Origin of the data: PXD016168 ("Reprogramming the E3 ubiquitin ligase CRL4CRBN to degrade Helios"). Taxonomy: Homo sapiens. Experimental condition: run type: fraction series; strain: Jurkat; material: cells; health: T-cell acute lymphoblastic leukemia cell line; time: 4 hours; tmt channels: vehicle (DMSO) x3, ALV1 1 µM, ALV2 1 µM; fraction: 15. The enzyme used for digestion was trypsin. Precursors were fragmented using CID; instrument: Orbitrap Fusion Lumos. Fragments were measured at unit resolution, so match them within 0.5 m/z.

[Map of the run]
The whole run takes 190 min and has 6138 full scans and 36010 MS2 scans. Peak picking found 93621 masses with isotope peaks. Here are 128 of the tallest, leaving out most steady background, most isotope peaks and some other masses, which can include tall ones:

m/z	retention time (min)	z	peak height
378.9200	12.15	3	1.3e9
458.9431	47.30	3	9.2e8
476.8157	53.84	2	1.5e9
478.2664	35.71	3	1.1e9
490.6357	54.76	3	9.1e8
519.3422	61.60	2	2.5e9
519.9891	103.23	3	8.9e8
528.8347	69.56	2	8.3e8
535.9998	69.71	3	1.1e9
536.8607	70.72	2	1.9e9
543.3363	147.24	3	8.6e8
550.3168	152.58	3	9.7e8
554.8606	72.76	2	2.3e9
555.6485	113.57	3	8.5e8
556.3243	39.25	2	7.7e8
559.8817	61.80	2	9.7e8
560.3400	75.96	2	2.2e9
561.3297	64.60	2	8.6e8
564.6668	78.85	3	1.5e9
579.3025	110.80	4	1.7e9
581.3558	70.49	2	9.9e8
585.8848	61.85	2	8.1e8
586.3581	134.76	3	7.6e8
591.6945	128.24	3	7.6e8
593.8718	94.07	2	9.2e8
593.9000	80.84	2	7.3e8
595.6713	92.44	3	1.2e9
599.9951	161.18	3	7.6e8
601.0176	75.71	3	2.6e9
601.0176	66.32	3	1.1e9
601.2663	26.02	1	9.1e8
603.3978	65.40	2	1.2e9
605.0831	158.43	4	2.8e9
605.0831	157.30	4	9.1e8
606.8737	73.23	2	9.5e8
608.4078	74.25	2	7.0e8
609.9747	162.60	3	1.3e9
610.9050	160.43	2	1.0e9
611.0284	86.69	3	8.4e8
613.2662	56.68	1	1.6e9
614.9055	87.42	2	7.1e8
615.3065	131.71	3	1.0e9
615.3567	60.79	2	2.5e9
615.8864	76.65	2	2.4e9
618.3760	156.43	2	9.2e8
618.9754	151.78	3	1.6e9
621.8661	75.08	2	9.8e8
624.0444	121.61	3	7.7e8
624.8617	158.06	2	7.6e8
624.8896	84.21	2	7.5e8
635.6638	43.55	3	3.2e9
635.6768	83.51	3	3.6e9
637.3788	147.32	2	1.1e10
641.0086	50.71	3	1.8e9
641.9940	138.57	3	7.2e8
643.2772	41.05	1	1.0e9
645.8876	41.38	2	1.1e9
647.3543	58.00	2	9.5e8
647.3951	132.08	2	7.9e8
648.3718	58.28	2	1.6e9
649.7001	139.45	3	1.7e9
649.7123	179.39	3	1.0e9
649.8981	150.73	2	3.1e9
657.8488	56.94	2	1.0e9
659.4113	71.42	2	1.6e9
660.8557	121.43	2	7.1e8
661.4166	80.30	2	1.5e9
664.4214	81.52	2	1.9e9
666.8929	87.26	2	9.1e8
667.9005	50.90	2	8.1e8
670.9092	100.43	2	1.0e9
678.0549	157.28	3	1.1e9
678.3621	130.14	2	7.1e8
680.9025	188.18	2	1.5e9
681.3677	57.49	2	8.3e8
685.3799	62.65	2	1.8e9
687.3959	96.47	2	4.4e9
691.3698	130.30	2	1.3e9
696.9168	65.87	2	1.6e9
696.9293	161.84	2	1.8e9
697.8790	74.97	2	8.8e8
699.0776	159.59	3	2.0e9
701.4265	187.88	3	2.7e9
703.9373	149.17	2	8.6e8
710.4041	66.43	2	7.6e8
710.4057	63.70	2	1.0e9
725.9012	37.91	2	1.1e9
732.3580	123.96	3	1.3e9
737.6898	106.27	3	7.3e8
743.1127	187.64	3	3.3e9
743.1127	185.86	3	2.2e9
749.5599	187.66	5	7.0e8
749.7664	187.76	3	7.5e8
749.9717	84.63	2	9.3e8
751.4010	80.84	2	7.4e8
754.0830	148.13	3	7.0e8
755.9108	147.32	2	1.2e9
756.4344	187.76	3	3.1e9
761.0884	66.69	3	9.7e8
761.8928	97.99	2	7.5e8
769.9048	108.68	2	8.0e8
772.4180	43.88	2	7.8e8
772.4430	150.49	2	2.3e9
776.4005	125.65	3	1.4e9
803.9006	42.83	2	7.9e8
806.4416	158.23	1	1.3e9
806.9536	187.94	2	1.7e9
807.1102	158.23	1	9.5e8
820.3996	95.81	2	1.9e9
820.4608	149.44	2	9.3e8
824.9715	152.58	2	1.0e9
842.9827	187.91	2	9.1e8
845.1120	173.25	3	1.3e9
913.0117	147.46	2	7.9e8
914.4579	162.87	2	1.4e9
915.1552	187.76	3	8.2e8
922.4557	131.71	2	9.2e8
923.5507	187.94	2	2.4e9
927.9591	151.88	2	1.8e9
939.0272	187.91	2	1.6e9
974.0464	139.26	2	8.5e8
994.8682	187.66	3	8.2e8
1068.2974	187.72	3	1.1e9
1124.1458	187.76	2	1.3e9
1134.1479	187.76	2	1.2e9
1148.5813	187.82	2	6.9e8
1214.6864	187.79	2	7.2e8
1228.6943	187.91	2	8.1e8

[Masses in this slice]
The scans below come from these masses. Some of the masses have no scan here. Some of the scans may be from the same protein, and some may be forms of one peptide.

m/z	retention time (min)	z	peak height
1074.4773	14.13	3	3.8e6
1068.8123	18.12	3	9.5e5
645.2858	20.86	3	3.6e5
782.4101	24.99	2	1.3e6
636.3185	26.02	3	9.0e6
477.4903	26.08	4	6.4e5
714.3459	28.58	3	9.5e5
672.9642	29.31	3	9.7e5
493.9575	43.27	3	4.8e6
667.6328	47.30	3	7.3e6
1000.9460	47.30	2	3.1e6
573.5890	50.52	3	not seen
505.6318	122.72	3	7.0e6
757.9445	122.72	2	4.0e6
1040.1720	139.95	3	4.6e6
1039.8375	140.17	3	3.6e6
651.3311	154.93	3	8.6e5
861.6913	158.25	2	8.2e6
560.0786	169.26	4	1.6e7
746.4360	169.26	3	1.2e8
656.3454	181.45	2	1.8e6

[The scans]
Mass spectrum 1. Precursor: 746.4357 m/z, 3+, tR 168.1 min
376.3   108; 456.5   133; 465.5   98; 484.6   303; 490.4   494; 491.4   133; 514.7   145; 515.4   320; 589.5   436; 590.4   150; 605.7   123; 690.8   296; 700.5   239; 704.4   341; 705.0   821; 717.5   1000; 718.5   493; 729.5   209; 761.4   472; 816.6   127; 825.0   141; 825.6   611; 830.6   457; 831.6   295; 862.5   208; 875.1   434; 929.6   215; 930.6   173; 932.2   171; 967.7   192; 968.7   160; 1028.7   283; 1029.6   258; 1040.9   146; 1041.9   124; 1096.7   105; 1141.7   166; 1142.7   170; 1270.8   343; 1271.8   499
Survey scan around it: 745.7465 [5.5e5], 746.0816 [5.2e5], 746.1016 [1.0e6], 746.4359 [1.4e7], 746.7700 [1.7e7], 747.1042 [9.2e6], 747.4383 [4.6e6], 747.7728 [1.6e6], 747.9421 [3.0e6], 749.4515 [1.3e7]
Putative IDs:
* [TMT6plex]-GLDVDSLVIEHIQVNK[TMT6plex], probability 99%
Assigned peaks:
  376.3 y1
  465.5 b7++
  484.6 y6++
  490.4 y2
  491.4 y2 isotope
  514.7 b8++
  515.4 b3
  589.5 y3
  590.4 y3 isotope
  605.7 y8++
  700.5 y4-NH3
  704.4 b11++
  717.5 y4
  718.5 y4 isotope
  729.5 b5
  816.6 b6
  825.0 b13++
  830.6 y5
  831.6 y5 isotope
  862.5 y13++
  929.6 b7
  967.7 y6
  1028.7 b8
  1096.7 y7
  1141.7 b9
  1270.8 b10

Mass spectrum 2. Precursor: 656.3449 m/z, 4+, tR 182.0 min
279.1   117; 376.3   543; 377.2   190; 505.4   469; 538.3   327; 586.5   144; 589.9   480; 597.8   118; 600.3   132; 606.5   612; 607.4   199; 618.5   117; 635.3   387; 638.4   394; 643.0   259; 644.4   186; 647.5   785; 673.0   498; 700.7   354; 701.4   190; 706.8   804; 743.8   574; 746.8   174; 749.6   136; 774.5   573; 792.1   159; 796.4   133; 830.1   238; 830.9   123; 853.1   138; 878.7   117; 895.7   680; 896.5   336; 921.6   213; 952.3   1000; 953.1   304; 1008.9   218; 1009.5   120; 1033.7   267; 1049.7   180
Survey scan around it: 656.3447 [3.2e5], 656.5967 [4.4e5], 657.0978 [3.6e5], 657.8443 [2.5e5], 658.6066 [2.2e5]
Putative IDs:
* [TMT6plex]-INPYMSSPC[Carbamidomethyl]HIEMILTEK[TMT6plex] selected as M+1, probability 85%
* another sequence or form, probability 15%
Assigned peaks:
  376.3 y1
  377.2 y1 isotope
  505.4 y2
  606.5 y3
  607.4 y3 isotope
  830.1 b12++
  878.7 y13-H2O++
  895.7 b13++
  952.3 b14++
  953.1 y14++
  1008.9 b15++

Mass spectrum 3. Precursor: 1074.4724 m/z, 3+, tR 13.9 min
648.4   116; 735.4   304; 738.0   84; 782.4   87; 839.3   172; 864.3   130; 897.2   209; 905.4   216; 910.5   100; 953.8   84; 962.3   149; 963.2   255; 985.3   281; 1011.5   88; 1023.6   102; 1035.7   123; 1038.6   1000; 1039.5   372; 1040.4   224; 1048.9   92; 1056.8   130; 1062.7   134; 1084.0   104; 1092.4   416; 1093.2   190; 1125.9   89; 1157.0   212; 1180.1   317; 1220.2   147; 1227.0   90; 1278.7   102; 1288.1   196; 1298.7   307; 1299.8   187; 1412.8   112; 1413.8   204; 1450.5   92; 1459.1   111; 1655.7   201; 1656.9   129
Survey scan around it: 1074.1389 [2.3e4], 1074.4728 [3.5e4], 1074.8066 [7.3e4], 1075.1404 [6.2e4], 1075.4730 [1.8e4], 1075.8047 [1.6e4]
Putative IDs:
* [TMT6plex]-QSSYSQQPYN[Deamidated]NQGQQQNM[Oxidation]ESSGSQGGR, probability 25%
* [TMT6plex]-QSSYSQQPYNN[Deamidated]QGQQQNM[Oxidation]ESSGSQGGR, probability 25%
* [TMT6plex]-QSSYSQQPYNNQ[Deamidated]GQQQNM[Oxidation]ESSGSQGGR, probability 15%
* [TMT6plex]-QSSYSQQPYNNQGQQ[Deamidated]QNM[Oxidation]ESSGSQGGR, probability 5%
* another sequence or form, probability 30%
The fragments leave the site open.
Assigned peaks, assuming the first:
  648.4 y7
  735.4 y8
  782.4 b5
  864.3 y9
  910.5 b6
  962.3 y18++
  985.3 b15++
  1011.5 y10
  1038.6 b7
  1039.5 b7 isotope
  1048.9 b16++
  1092.4 y20++
  1278.7 b20-H2O++
  1298.7 b9
  1299.8 b9 isotope
  1413.8 b10
  1655.7 b12
  1656.9 b12 isotope

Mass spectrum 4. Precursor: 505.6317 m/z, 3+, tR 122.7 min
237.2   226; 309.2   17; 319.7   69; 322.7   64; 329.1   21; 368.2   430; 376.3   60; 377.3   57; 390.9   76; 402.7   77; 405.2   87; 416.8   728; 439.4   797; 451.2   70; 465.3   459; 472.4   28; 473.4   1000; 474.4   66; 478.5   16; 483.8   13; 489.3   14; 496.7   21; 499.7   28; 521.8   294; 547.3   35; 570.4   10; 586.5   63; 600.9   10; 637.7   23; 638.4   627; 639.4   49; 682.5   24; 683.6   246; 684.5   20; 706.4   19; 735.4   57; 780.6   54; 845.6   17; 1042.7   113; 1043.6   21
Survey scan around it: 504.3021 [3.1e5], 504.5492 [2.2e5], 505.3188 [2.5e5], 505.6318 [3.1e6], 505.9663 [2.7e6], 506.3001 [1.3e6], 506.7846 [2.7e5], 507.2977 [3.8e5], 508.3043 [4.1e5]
Putative IDs:
* [TMT6plex]-TFC[Carbamidomethyl]PPPLPK[TMT6plex], probability 99%
Assigned peaks:
  237.2 y2++
  368.2 b4++
  376.3 y1
  390.9 y5++
  416.8 b5++
  439.4 y6++
  465.3 b6++
  473.4 y2
  474.4 y2 isotope
  499.7 parent-H2O+++
  521.8 b7++
  586.5 y3
  638.4 b3
  639.4 b3 isotope
  683.6 y4
  684.5 y4 isotope
  735.4 b4
  780.6 y5
  1042.7 b7
  1043.6 b7 isotope

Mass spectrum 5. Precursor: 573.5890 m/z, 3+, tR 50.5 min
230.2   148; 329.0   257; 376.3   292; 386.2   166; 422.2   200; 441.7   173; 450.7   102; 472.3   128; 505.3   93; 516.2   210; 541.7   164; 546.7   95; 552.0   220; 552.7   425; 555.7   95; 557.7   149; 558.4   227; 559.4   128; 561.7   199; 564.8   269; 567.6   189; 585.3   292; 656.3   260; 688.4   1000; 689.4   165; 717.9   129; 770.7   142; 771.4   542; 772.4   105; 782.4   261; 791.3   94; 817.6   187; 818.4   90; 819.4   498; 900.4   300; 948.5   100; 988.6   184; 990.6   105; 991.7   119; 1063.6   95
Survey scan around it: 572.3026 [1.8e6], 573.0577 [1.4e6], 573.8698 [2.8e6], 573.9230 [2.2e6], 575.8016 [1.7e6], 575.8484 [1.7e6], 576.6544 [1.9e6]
Putative IDs:
* [TMT6plex]-LESEMEDAYHEH, probability 99%
Assigned peaks:
  386.2 y6++
  422.2 y3
  441.7 y7-H2O++
  450.7 y7++
  472.3 b2
  516.2 y8++
  585.3 y4
  656.3 y5
  688.4 b4
  689.4 b4 isotope
  717.9 b10++
  771.4 y6
  772.4 y6 isotope
  782.4 b11++
  819.4 b5
  900.4 y7
  948.5 b6
  1063.6 b7

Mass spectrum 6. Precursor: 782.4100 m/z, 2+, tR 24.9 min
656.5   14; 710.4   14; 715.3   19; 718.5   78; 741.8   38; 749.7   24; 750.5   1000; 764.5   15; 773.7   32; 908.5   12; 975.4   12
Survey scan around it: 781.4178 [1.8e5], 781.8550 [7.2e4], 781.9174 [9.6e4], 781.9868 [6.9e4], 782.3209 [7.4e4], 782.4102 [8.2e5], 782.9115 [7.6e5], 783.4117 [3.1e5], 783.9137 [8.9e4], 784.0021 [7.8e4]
Putative IDs:
* [TMT6plex]-AQNISSNANM[Oxidation]LR, probability 60%
* another sequence or form, probability 40%
Assigned peaks:
  773.7 parent-H2O++

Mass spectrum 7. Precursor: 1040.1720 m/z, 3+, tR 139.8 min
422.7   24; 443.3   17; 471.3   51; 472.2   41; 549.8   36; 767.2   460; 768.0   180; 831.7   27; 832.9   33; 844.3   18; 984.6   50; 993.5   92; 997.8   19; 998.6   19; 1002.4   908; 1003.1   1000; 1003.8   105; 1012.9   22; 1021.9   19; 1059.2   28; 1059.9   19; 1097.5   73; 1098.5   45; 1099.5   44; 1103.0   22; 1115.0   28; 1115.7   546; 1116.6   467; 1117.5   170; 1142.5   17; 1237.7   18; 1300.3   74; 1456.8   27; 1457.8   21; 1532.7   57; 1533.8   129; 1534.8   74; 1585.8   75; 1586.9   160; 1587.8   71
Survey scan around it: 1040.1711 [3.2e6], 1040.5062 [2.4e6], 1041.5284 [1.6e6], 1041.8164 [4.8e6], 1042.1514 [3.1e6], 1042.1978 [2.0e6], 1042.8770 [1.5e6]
Putative IDs:
* [TMT6plex]-GQDQDAASIPPFEPPGPGSYENLSTGTR selected as M+1, probability 55%
* another sequence or form, probability 45%
Assigned peaks:
  422.7 b6++
  767.2 y15++
  831.7 y16++
  832.9 b14-H2O++
  844.3 b6
  984.6 b8-H2O
  1002.4 b8 or y19++
  1097.5 b9-H2O
  1115.7 b9
  1116.6 b9 isotope
  1456.8 b12
  1457.8 b12 isotope
  1532.7 y15
  1585.8 b13

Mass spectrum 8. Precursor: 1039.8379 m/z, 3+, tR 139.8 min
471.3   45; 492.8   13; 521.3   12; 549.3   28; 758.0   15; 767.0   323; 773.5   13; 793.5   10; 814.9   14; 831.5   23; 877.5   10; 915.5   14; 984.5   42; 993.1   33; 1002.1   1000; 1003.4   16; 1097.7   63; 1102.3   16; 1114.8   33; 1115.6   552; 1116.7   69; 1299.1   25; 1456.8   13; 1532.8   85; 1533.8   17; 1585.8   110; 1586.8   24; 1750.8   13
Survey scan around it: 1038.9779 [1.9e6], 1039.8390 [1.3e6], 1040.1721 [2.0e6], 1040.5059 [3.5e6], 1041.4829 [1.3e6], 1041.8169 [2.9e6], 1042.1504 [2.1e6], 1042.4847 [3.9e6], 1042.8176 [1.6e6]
Putative IDs:
* [TMT6plex]-GQDQDAASIPPFEPPGPGSYENLSTGTR, probability 90%
Assigned peaks:
  521.3 y5
  767.0 y15++
  773.5 b5
  831.5 y16++
  877.5 y8
  915.5 b7
  984.5 b8-H2O
  993.1 y19-H2O++
  1002.1 y19++
  1097.7 b9-H2O
  1115.6 b9
  1116.7 b9 isotope
  1299.1 b23++
  1456.8 b12
  1532.8 y15
  1533.8 y15 isotope
  1585.8 b13
  1586.8 b13 isotope

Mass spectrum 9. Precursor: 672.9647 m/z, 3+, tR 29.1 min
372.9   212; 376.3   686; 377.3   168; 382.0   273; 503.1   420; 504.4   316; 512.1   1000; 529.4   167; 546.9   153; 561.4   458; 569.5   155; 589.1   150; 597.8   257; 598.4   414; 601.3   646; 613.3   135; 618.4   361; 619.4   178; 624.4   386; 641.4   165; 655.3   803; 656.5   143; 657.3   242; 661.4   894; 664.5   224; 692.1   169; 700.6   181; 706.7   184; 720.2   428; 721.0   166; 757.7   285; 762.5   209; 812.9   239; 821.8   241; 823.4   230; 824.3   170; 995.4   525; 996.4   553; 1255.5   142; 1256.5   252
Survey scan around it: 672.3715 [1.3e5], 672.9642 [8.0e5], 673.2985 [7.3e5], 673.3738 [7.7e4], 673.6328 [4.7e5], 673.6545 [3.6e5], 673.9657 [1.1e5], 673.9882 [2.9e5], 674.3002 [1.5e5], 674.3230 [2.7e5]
Putative IDs:
* MGGGGAM[Oxidation]NMGDPYGSGGQK[TMT6plex], probability 60%
* M[Oxidation]GGGGAMNMGDPYGSGGQK[TMT6plex], probability 35%
The fragments leave the site open.
Assigned peaks, assuming the first:
  376.3 y1
  377.3 y1 isotope
  382.0 y6++
  504.4 y2
  512.1 y8++
  546.9 b12++
  561.4 y3
  569.5 y9++
  589.1 y10-H2O++
  597.8 y10++
  618.4 y4
  619.4 y4 isotope
  700.6 b15++
  720.2 y12++ or b16-H2O++
  757.7 b17++
  762.5 y6
  821.8 b18++
  823.4 b9
  995.4 b11
  1255.5 b13

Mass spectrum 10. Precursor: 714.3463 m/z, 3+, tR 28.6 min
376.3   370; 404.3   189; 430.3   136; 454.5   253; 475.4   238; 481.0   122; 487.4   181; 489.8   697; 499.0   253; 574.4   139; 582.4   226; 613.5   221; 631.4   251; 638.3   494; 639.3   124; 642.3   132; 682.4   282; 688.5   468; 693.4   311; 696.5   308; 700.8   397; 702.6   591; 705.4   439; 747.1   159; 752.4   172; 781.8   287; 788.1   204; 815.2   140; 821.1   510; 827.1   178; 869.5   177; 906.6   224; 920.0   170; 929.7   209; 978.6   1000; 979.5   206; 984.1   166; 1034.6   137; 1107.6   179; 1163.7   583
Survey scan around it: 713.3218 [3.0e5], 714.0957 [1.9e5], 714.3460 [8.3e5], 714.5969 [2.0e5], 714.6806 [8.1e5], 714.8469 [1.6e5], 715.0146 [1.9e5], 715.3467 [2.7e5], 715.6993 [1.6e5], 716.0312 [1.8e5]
Putative IDs:
* [TMT6plex]-SVASGGW[Dioxidation]QEPENPHTQR, probability 90%
Assigned peaks:
  404.3 y3
  481.0 y8-H2O++
  487.4 b3
  489.8 y8++
  574.4 b4
  582.4 b9++
  613.5 b5-H2O
  631.4 b5
  638.3 y5
  639.3 y5 isotope
  688.5 b6
  747.1 y12-H2O++
  752.4 y6 or b12++
  869.5 b14++
  906.6 b7
  920.0 b15++
  978.6 y8
  979.5 y8 isotope
  984.1 b16++
  1034.6 b8
  1107.6 y9
  1163.7 b9

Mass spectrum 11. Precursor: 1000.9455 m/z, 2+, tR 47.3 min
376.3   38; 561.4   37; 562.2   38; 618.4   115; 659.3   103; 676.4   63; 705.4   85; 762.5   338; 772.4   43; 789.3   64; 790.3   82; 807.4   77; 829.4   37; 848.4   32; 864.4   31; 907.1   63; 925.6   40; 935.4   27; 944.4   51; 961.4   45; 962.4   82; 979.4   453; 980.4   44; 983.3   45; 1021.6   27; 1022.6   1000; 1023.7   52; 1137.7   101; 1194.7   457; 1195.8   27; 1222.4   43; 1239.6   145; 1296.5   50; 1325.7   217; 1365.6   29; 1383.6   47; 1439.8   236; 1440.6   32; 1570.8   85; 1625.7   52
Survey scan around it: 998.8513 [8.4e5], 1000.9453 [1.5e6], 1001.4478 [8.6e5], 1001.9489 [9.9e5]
Putative IDs:
* MGGGGAMNMGDPYGSGGQK[TMT6plex], probability 99%
Assigned peaks:
  376.3 y1
  561.4 y3
  562.2 b7
  618.4 y4
  659.3 b8-NH3
  676.4 b8
  705.4 y5
  762.5 y6
  789.3 b9-H2O
  790.3 b9-NH3
  807.4 b9
  864.4 b10
  907.1 y17++
  925.6 y7
  961.4 b11-H2O
  962.4 b11-NH3
  979.4 b11
  980.4 b11 isotope
  1022.6 y8
  1023.7 y8 isotope
  1137.7 y9
  1194.7 y10
  1195.8 y10 isotope
  1222.4 b13-NH3
  1239.6 b13
  1296.5 b14
  1325.7 y11
  1365.6 b15-H2O
  1383.6 b15
  1439.8 y12
  1440.6 b16
  1570.8 y13
  1625.7 b18

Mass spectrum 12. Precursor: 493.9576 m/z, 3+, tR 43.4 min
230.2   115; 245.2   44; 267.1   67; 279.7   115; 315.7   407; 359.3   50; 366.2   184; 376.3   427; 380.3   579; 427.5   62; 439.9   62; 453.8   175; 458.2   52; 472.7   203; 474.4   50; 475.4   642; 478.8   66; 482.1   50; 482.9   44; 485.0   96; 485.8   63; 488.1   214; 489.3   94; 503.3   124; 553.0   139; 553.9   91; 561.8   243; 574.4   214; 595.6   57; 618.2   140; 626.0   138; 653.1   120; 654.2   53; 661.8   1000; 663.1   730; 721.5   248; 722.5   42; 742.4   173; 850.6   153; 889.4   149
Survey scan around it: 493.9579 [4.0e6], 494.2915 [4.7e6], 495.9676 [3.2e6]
Putative IDs:
* [TMT6plex]-ERDEFVVK[TMT6plex], probability 99%
Assigned peaks:
  315.7 b3++
  376.3 y1
  380.3 b4++
  453.8 b5++
  474.4 y6-H2O++
  475.4 y2
  488.1 parent-H2O+++
  503.3 b6++
  553.0 b7++
  561.8 y7++
  574.4 y3
  721.5 y4
  722.5 y4 isotope
  742.4 b4-NH3
  850.6 y5
  889.4 b5-NH3

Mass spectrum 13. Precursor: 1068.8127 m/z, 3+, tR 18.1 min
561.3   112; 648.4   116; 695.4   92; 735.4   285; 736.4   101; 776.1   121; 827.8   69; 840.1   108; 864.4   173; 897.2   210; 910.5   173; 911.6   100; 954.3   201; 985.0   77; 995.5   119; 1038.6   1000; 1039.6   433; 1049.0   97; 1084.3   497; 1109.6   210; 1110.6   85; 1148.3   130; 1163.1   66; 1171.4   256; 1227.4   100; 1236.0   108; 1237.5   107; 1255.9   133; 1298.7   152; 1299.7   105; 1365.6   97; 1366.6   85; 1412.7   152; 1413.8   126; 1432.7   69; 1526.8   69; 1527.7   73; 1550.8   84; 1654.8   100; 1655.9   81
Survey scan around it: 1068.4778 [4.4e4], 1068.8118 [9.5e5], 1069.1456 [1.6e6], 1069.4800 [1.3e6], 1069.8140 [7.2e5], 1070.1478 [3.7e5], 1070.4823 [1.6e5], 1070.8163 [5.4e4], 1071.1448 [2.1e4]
Putative IDs:
* [TMT6plex]-QSSYSQQPYNNQGQQQNMESSGSQGGR, probability 99%
Assigned peaks:
  561.3 y6
  648.4 y7
  695.4 b4
  735.4 y8
  736.4 y8 isotope
  776.1 y15++
  827.8 b12++
  840.1 y16++
  864.4 y9
  897.2 y17++
  910.5 b6
  911.6 b6 isotope
  954.3 y18++
  995.5 y10
  1038.6 b7
  1039.6 b7 isotope
  1049.0 b16++
  1084.3 y20++
  1109.6 y11
  1110.6 y11 isotope
  1148.3 y21++
  1171.4 b18++
  1236.0 b19++
  1237.5 y12
  1255.9 y23++
  1298.7 b9
  1299.7 b9 isotope
  1365.6 y13
  1366.6 y13 isotope
  1412.7 b10
  1413.8 b10 isotope
  1526.8 b11
  1527.7 b11 isotope
  1550.8 y15
  1654.8 b12
  1655.9 b12 isotope

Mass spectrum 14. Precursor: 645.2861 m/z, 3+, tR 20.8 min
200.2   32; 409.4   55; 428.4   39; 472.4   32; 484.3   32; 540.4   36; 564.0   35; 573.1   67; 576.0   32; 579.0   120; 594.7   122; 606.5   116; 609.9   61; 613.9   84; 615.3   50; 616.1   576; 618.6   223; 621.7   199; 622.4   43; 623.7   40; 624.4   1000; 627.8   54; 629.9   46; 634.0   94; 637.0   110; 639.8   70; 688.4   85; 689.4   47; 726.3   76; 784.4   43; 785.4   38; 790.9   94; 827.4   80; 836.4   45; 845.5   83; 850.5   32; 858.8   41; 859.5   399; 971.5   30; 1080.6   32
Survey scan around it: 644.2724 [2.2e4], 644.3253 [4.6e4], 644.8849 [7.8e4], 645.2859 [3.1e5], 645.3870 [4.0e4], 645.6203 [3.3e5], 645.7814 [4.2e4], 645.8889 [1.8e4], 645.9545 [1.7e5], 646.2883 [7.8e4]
Putative IDs:
* [TMT6plex]-LESEM[Oxidation]EDAYHEHQA, probability 90%
Assigned peaks:
  200.2 y2-H2O
  428.4 y7++
  472.4 b2
  484.3 y4
  540.4 b7++
  576.0 b8++
  616.1 b13+++
  623.7 y10++
  688.4 b4 or y11++
  784.4 y6
  858.8 b12++

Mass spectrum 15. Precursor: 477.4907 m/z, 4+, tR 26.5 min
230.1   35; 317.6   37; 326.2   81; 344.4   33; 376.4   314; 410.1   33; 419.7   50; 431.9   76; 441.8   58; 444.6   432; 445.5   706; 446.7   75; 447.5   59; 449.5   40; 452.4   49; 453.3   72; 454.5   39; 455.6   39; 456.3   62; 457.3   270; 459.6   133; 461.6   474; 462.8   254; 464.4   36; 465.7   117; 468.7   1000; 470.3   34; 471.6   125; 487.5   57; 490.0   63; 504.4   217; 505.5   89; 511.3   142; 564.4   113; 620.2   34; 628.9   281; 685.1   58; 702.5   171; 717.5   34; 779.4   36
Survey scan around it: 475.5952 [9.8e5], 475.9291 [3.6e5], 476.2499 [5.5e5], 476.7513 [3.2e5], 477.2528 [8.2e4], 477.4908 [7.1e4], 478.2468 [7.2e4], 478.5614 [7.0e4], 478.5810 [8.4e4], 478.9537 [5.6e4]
Putative IDs:
* [TMT6plex]-M[Oxidation]EELHNQEM[Oxidation]QK[TMT6plex], probability 99%
Assigned peaks:
  326.2 y3++
  376.4 y1
  504.4 y2
  505.5 y2 isotope
  564.4 b7++
  628.9 b8++
  702.5 b9++

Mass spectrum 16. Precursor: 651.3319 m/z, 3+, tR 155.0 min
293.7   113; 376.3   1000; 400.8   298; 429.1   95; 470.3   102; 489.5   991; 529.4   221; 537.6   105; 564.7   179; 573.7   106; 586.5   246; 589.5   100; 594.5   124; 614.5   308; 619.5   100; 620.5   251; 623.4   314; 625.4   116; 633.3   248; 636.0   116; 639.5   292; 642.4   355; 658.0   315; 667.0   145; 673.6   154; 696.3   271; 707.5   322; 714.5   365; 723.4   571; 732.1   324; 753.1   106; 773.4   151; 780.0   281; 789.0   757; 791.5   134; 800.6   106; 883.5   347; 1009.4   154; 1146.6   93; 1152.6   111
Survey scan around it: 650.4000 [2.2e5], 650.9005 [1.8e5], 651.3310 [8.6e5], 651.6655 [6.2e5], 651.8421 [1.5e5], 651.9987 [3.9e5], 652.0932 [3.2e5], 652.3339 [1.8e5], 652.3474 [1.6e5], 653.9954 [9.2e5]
Putative IDs: no reliable match

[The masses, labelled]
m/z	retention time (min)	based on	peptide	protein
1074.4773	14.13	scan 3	[TMT6plex]-QSSYSQQPYN[Deamidated]NQGQQQNM[Oxidation]ESSGSQGGR (only a guess)	TAF15, if the peptide is right
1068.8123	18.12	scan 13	[TMT6plex]-QSSYSQQPYNNQGQQQNMESSGSQGGR	TAF15
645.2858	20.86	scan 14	[TMT6plex]-LESEM[Oxidation]EDAYHEHQA	SFPQ
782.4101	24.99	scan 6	[TMT6plex]-AQNISSNANM[Oxidation]LR (uncertain)	CKAP5, if the peptide is right
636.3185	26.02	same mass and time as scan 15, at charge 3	[TMT6plex]-M[Oxidation]EELHNQEM[Oxidation]QK[TMT6plex]	SFPQ
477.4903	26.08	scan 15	[TMT6plex]-M[Oxidation]EELHNQEM[Oxidation]QK[TMT6plex]	SFPQ
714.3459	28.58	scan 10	[TMT6plex]-SVASGGW[Dioxidation]QEPENPHTQR	DCTN4
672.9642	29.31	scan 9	MGGGGAM[Oxidation]NMGDPYGSGGQK[TMT6plex] (site uncertain)	SFPQ
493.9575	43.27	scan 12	[TMT6plex]-ERDEFVVK[TMT6plex]	QSER1
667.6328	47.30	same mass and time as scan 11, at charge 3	MGGGGAMNMGDPYGSGGQK[TMT6plex]	SFPQ
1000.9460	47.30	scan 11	MGGGGAMNMGDPYGSGGQK[TMT6plex]	SFPQ
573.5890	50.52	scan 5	[TMT6plex]-LESEMEDAYHEH	SFPQ
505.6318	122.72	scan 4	[TMT6plex]-TFC[Carbamidomethyl]PPPLPK[TMT6plex]	QSER1
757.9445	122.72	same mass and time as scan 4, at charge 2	[TMT6plex]-TFC[Carbamidomethyl]PPPLPK[TMT6plex]	QSER1
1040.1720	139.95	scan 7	[TMT6plex]-GQDQDAASIPPFEPPGPGSYENLSTGTR selected as M+1 (uncertain)	HACE1, if the peptide is right
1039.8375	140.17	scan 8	[TMT6plex]-GQDQDAASIPPFEPPGPGSYENLSTGTR	HACE1
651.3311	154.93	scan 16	no label	-
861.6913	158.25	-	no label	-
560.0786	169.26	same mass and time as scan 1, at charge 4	[TMT6plex]-GLDVDSLVIEHIQVNK[TMT6plex]	RPL17
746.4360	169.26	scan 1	[TMT6plex]-GLDVDSLVIEHIQVNK[TMT6plex]	RPL17
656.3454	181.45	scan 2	[TMT6plex]-INPYMSSPC[Carbamidomethyl]HIEMILTEK[TMT6plex] selected as M+1	RPL17

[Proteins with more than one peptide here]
- Scans 1 and 2: 2 peptides of Large ribosomal subunit protein uL22 (RPL17, P18621). These scans cover residues 106-121 and 136-153 of its 184 residues.
- Scans 4 and 12: 2 peptides of Glutamine and serine-rich protein 1 (QSER1, Q2KHR3). These scans cover residues 1186-1194 and 1356-1363 of its 1735 residues.
- Scans 5, 9, 11, 14 and 15: 4 peptides of Splicing factor, proline- and glutamine-rich (SFPQ, P23246). These scans cover residues 519-532, 549-559 and 612-630 of its 707 residues.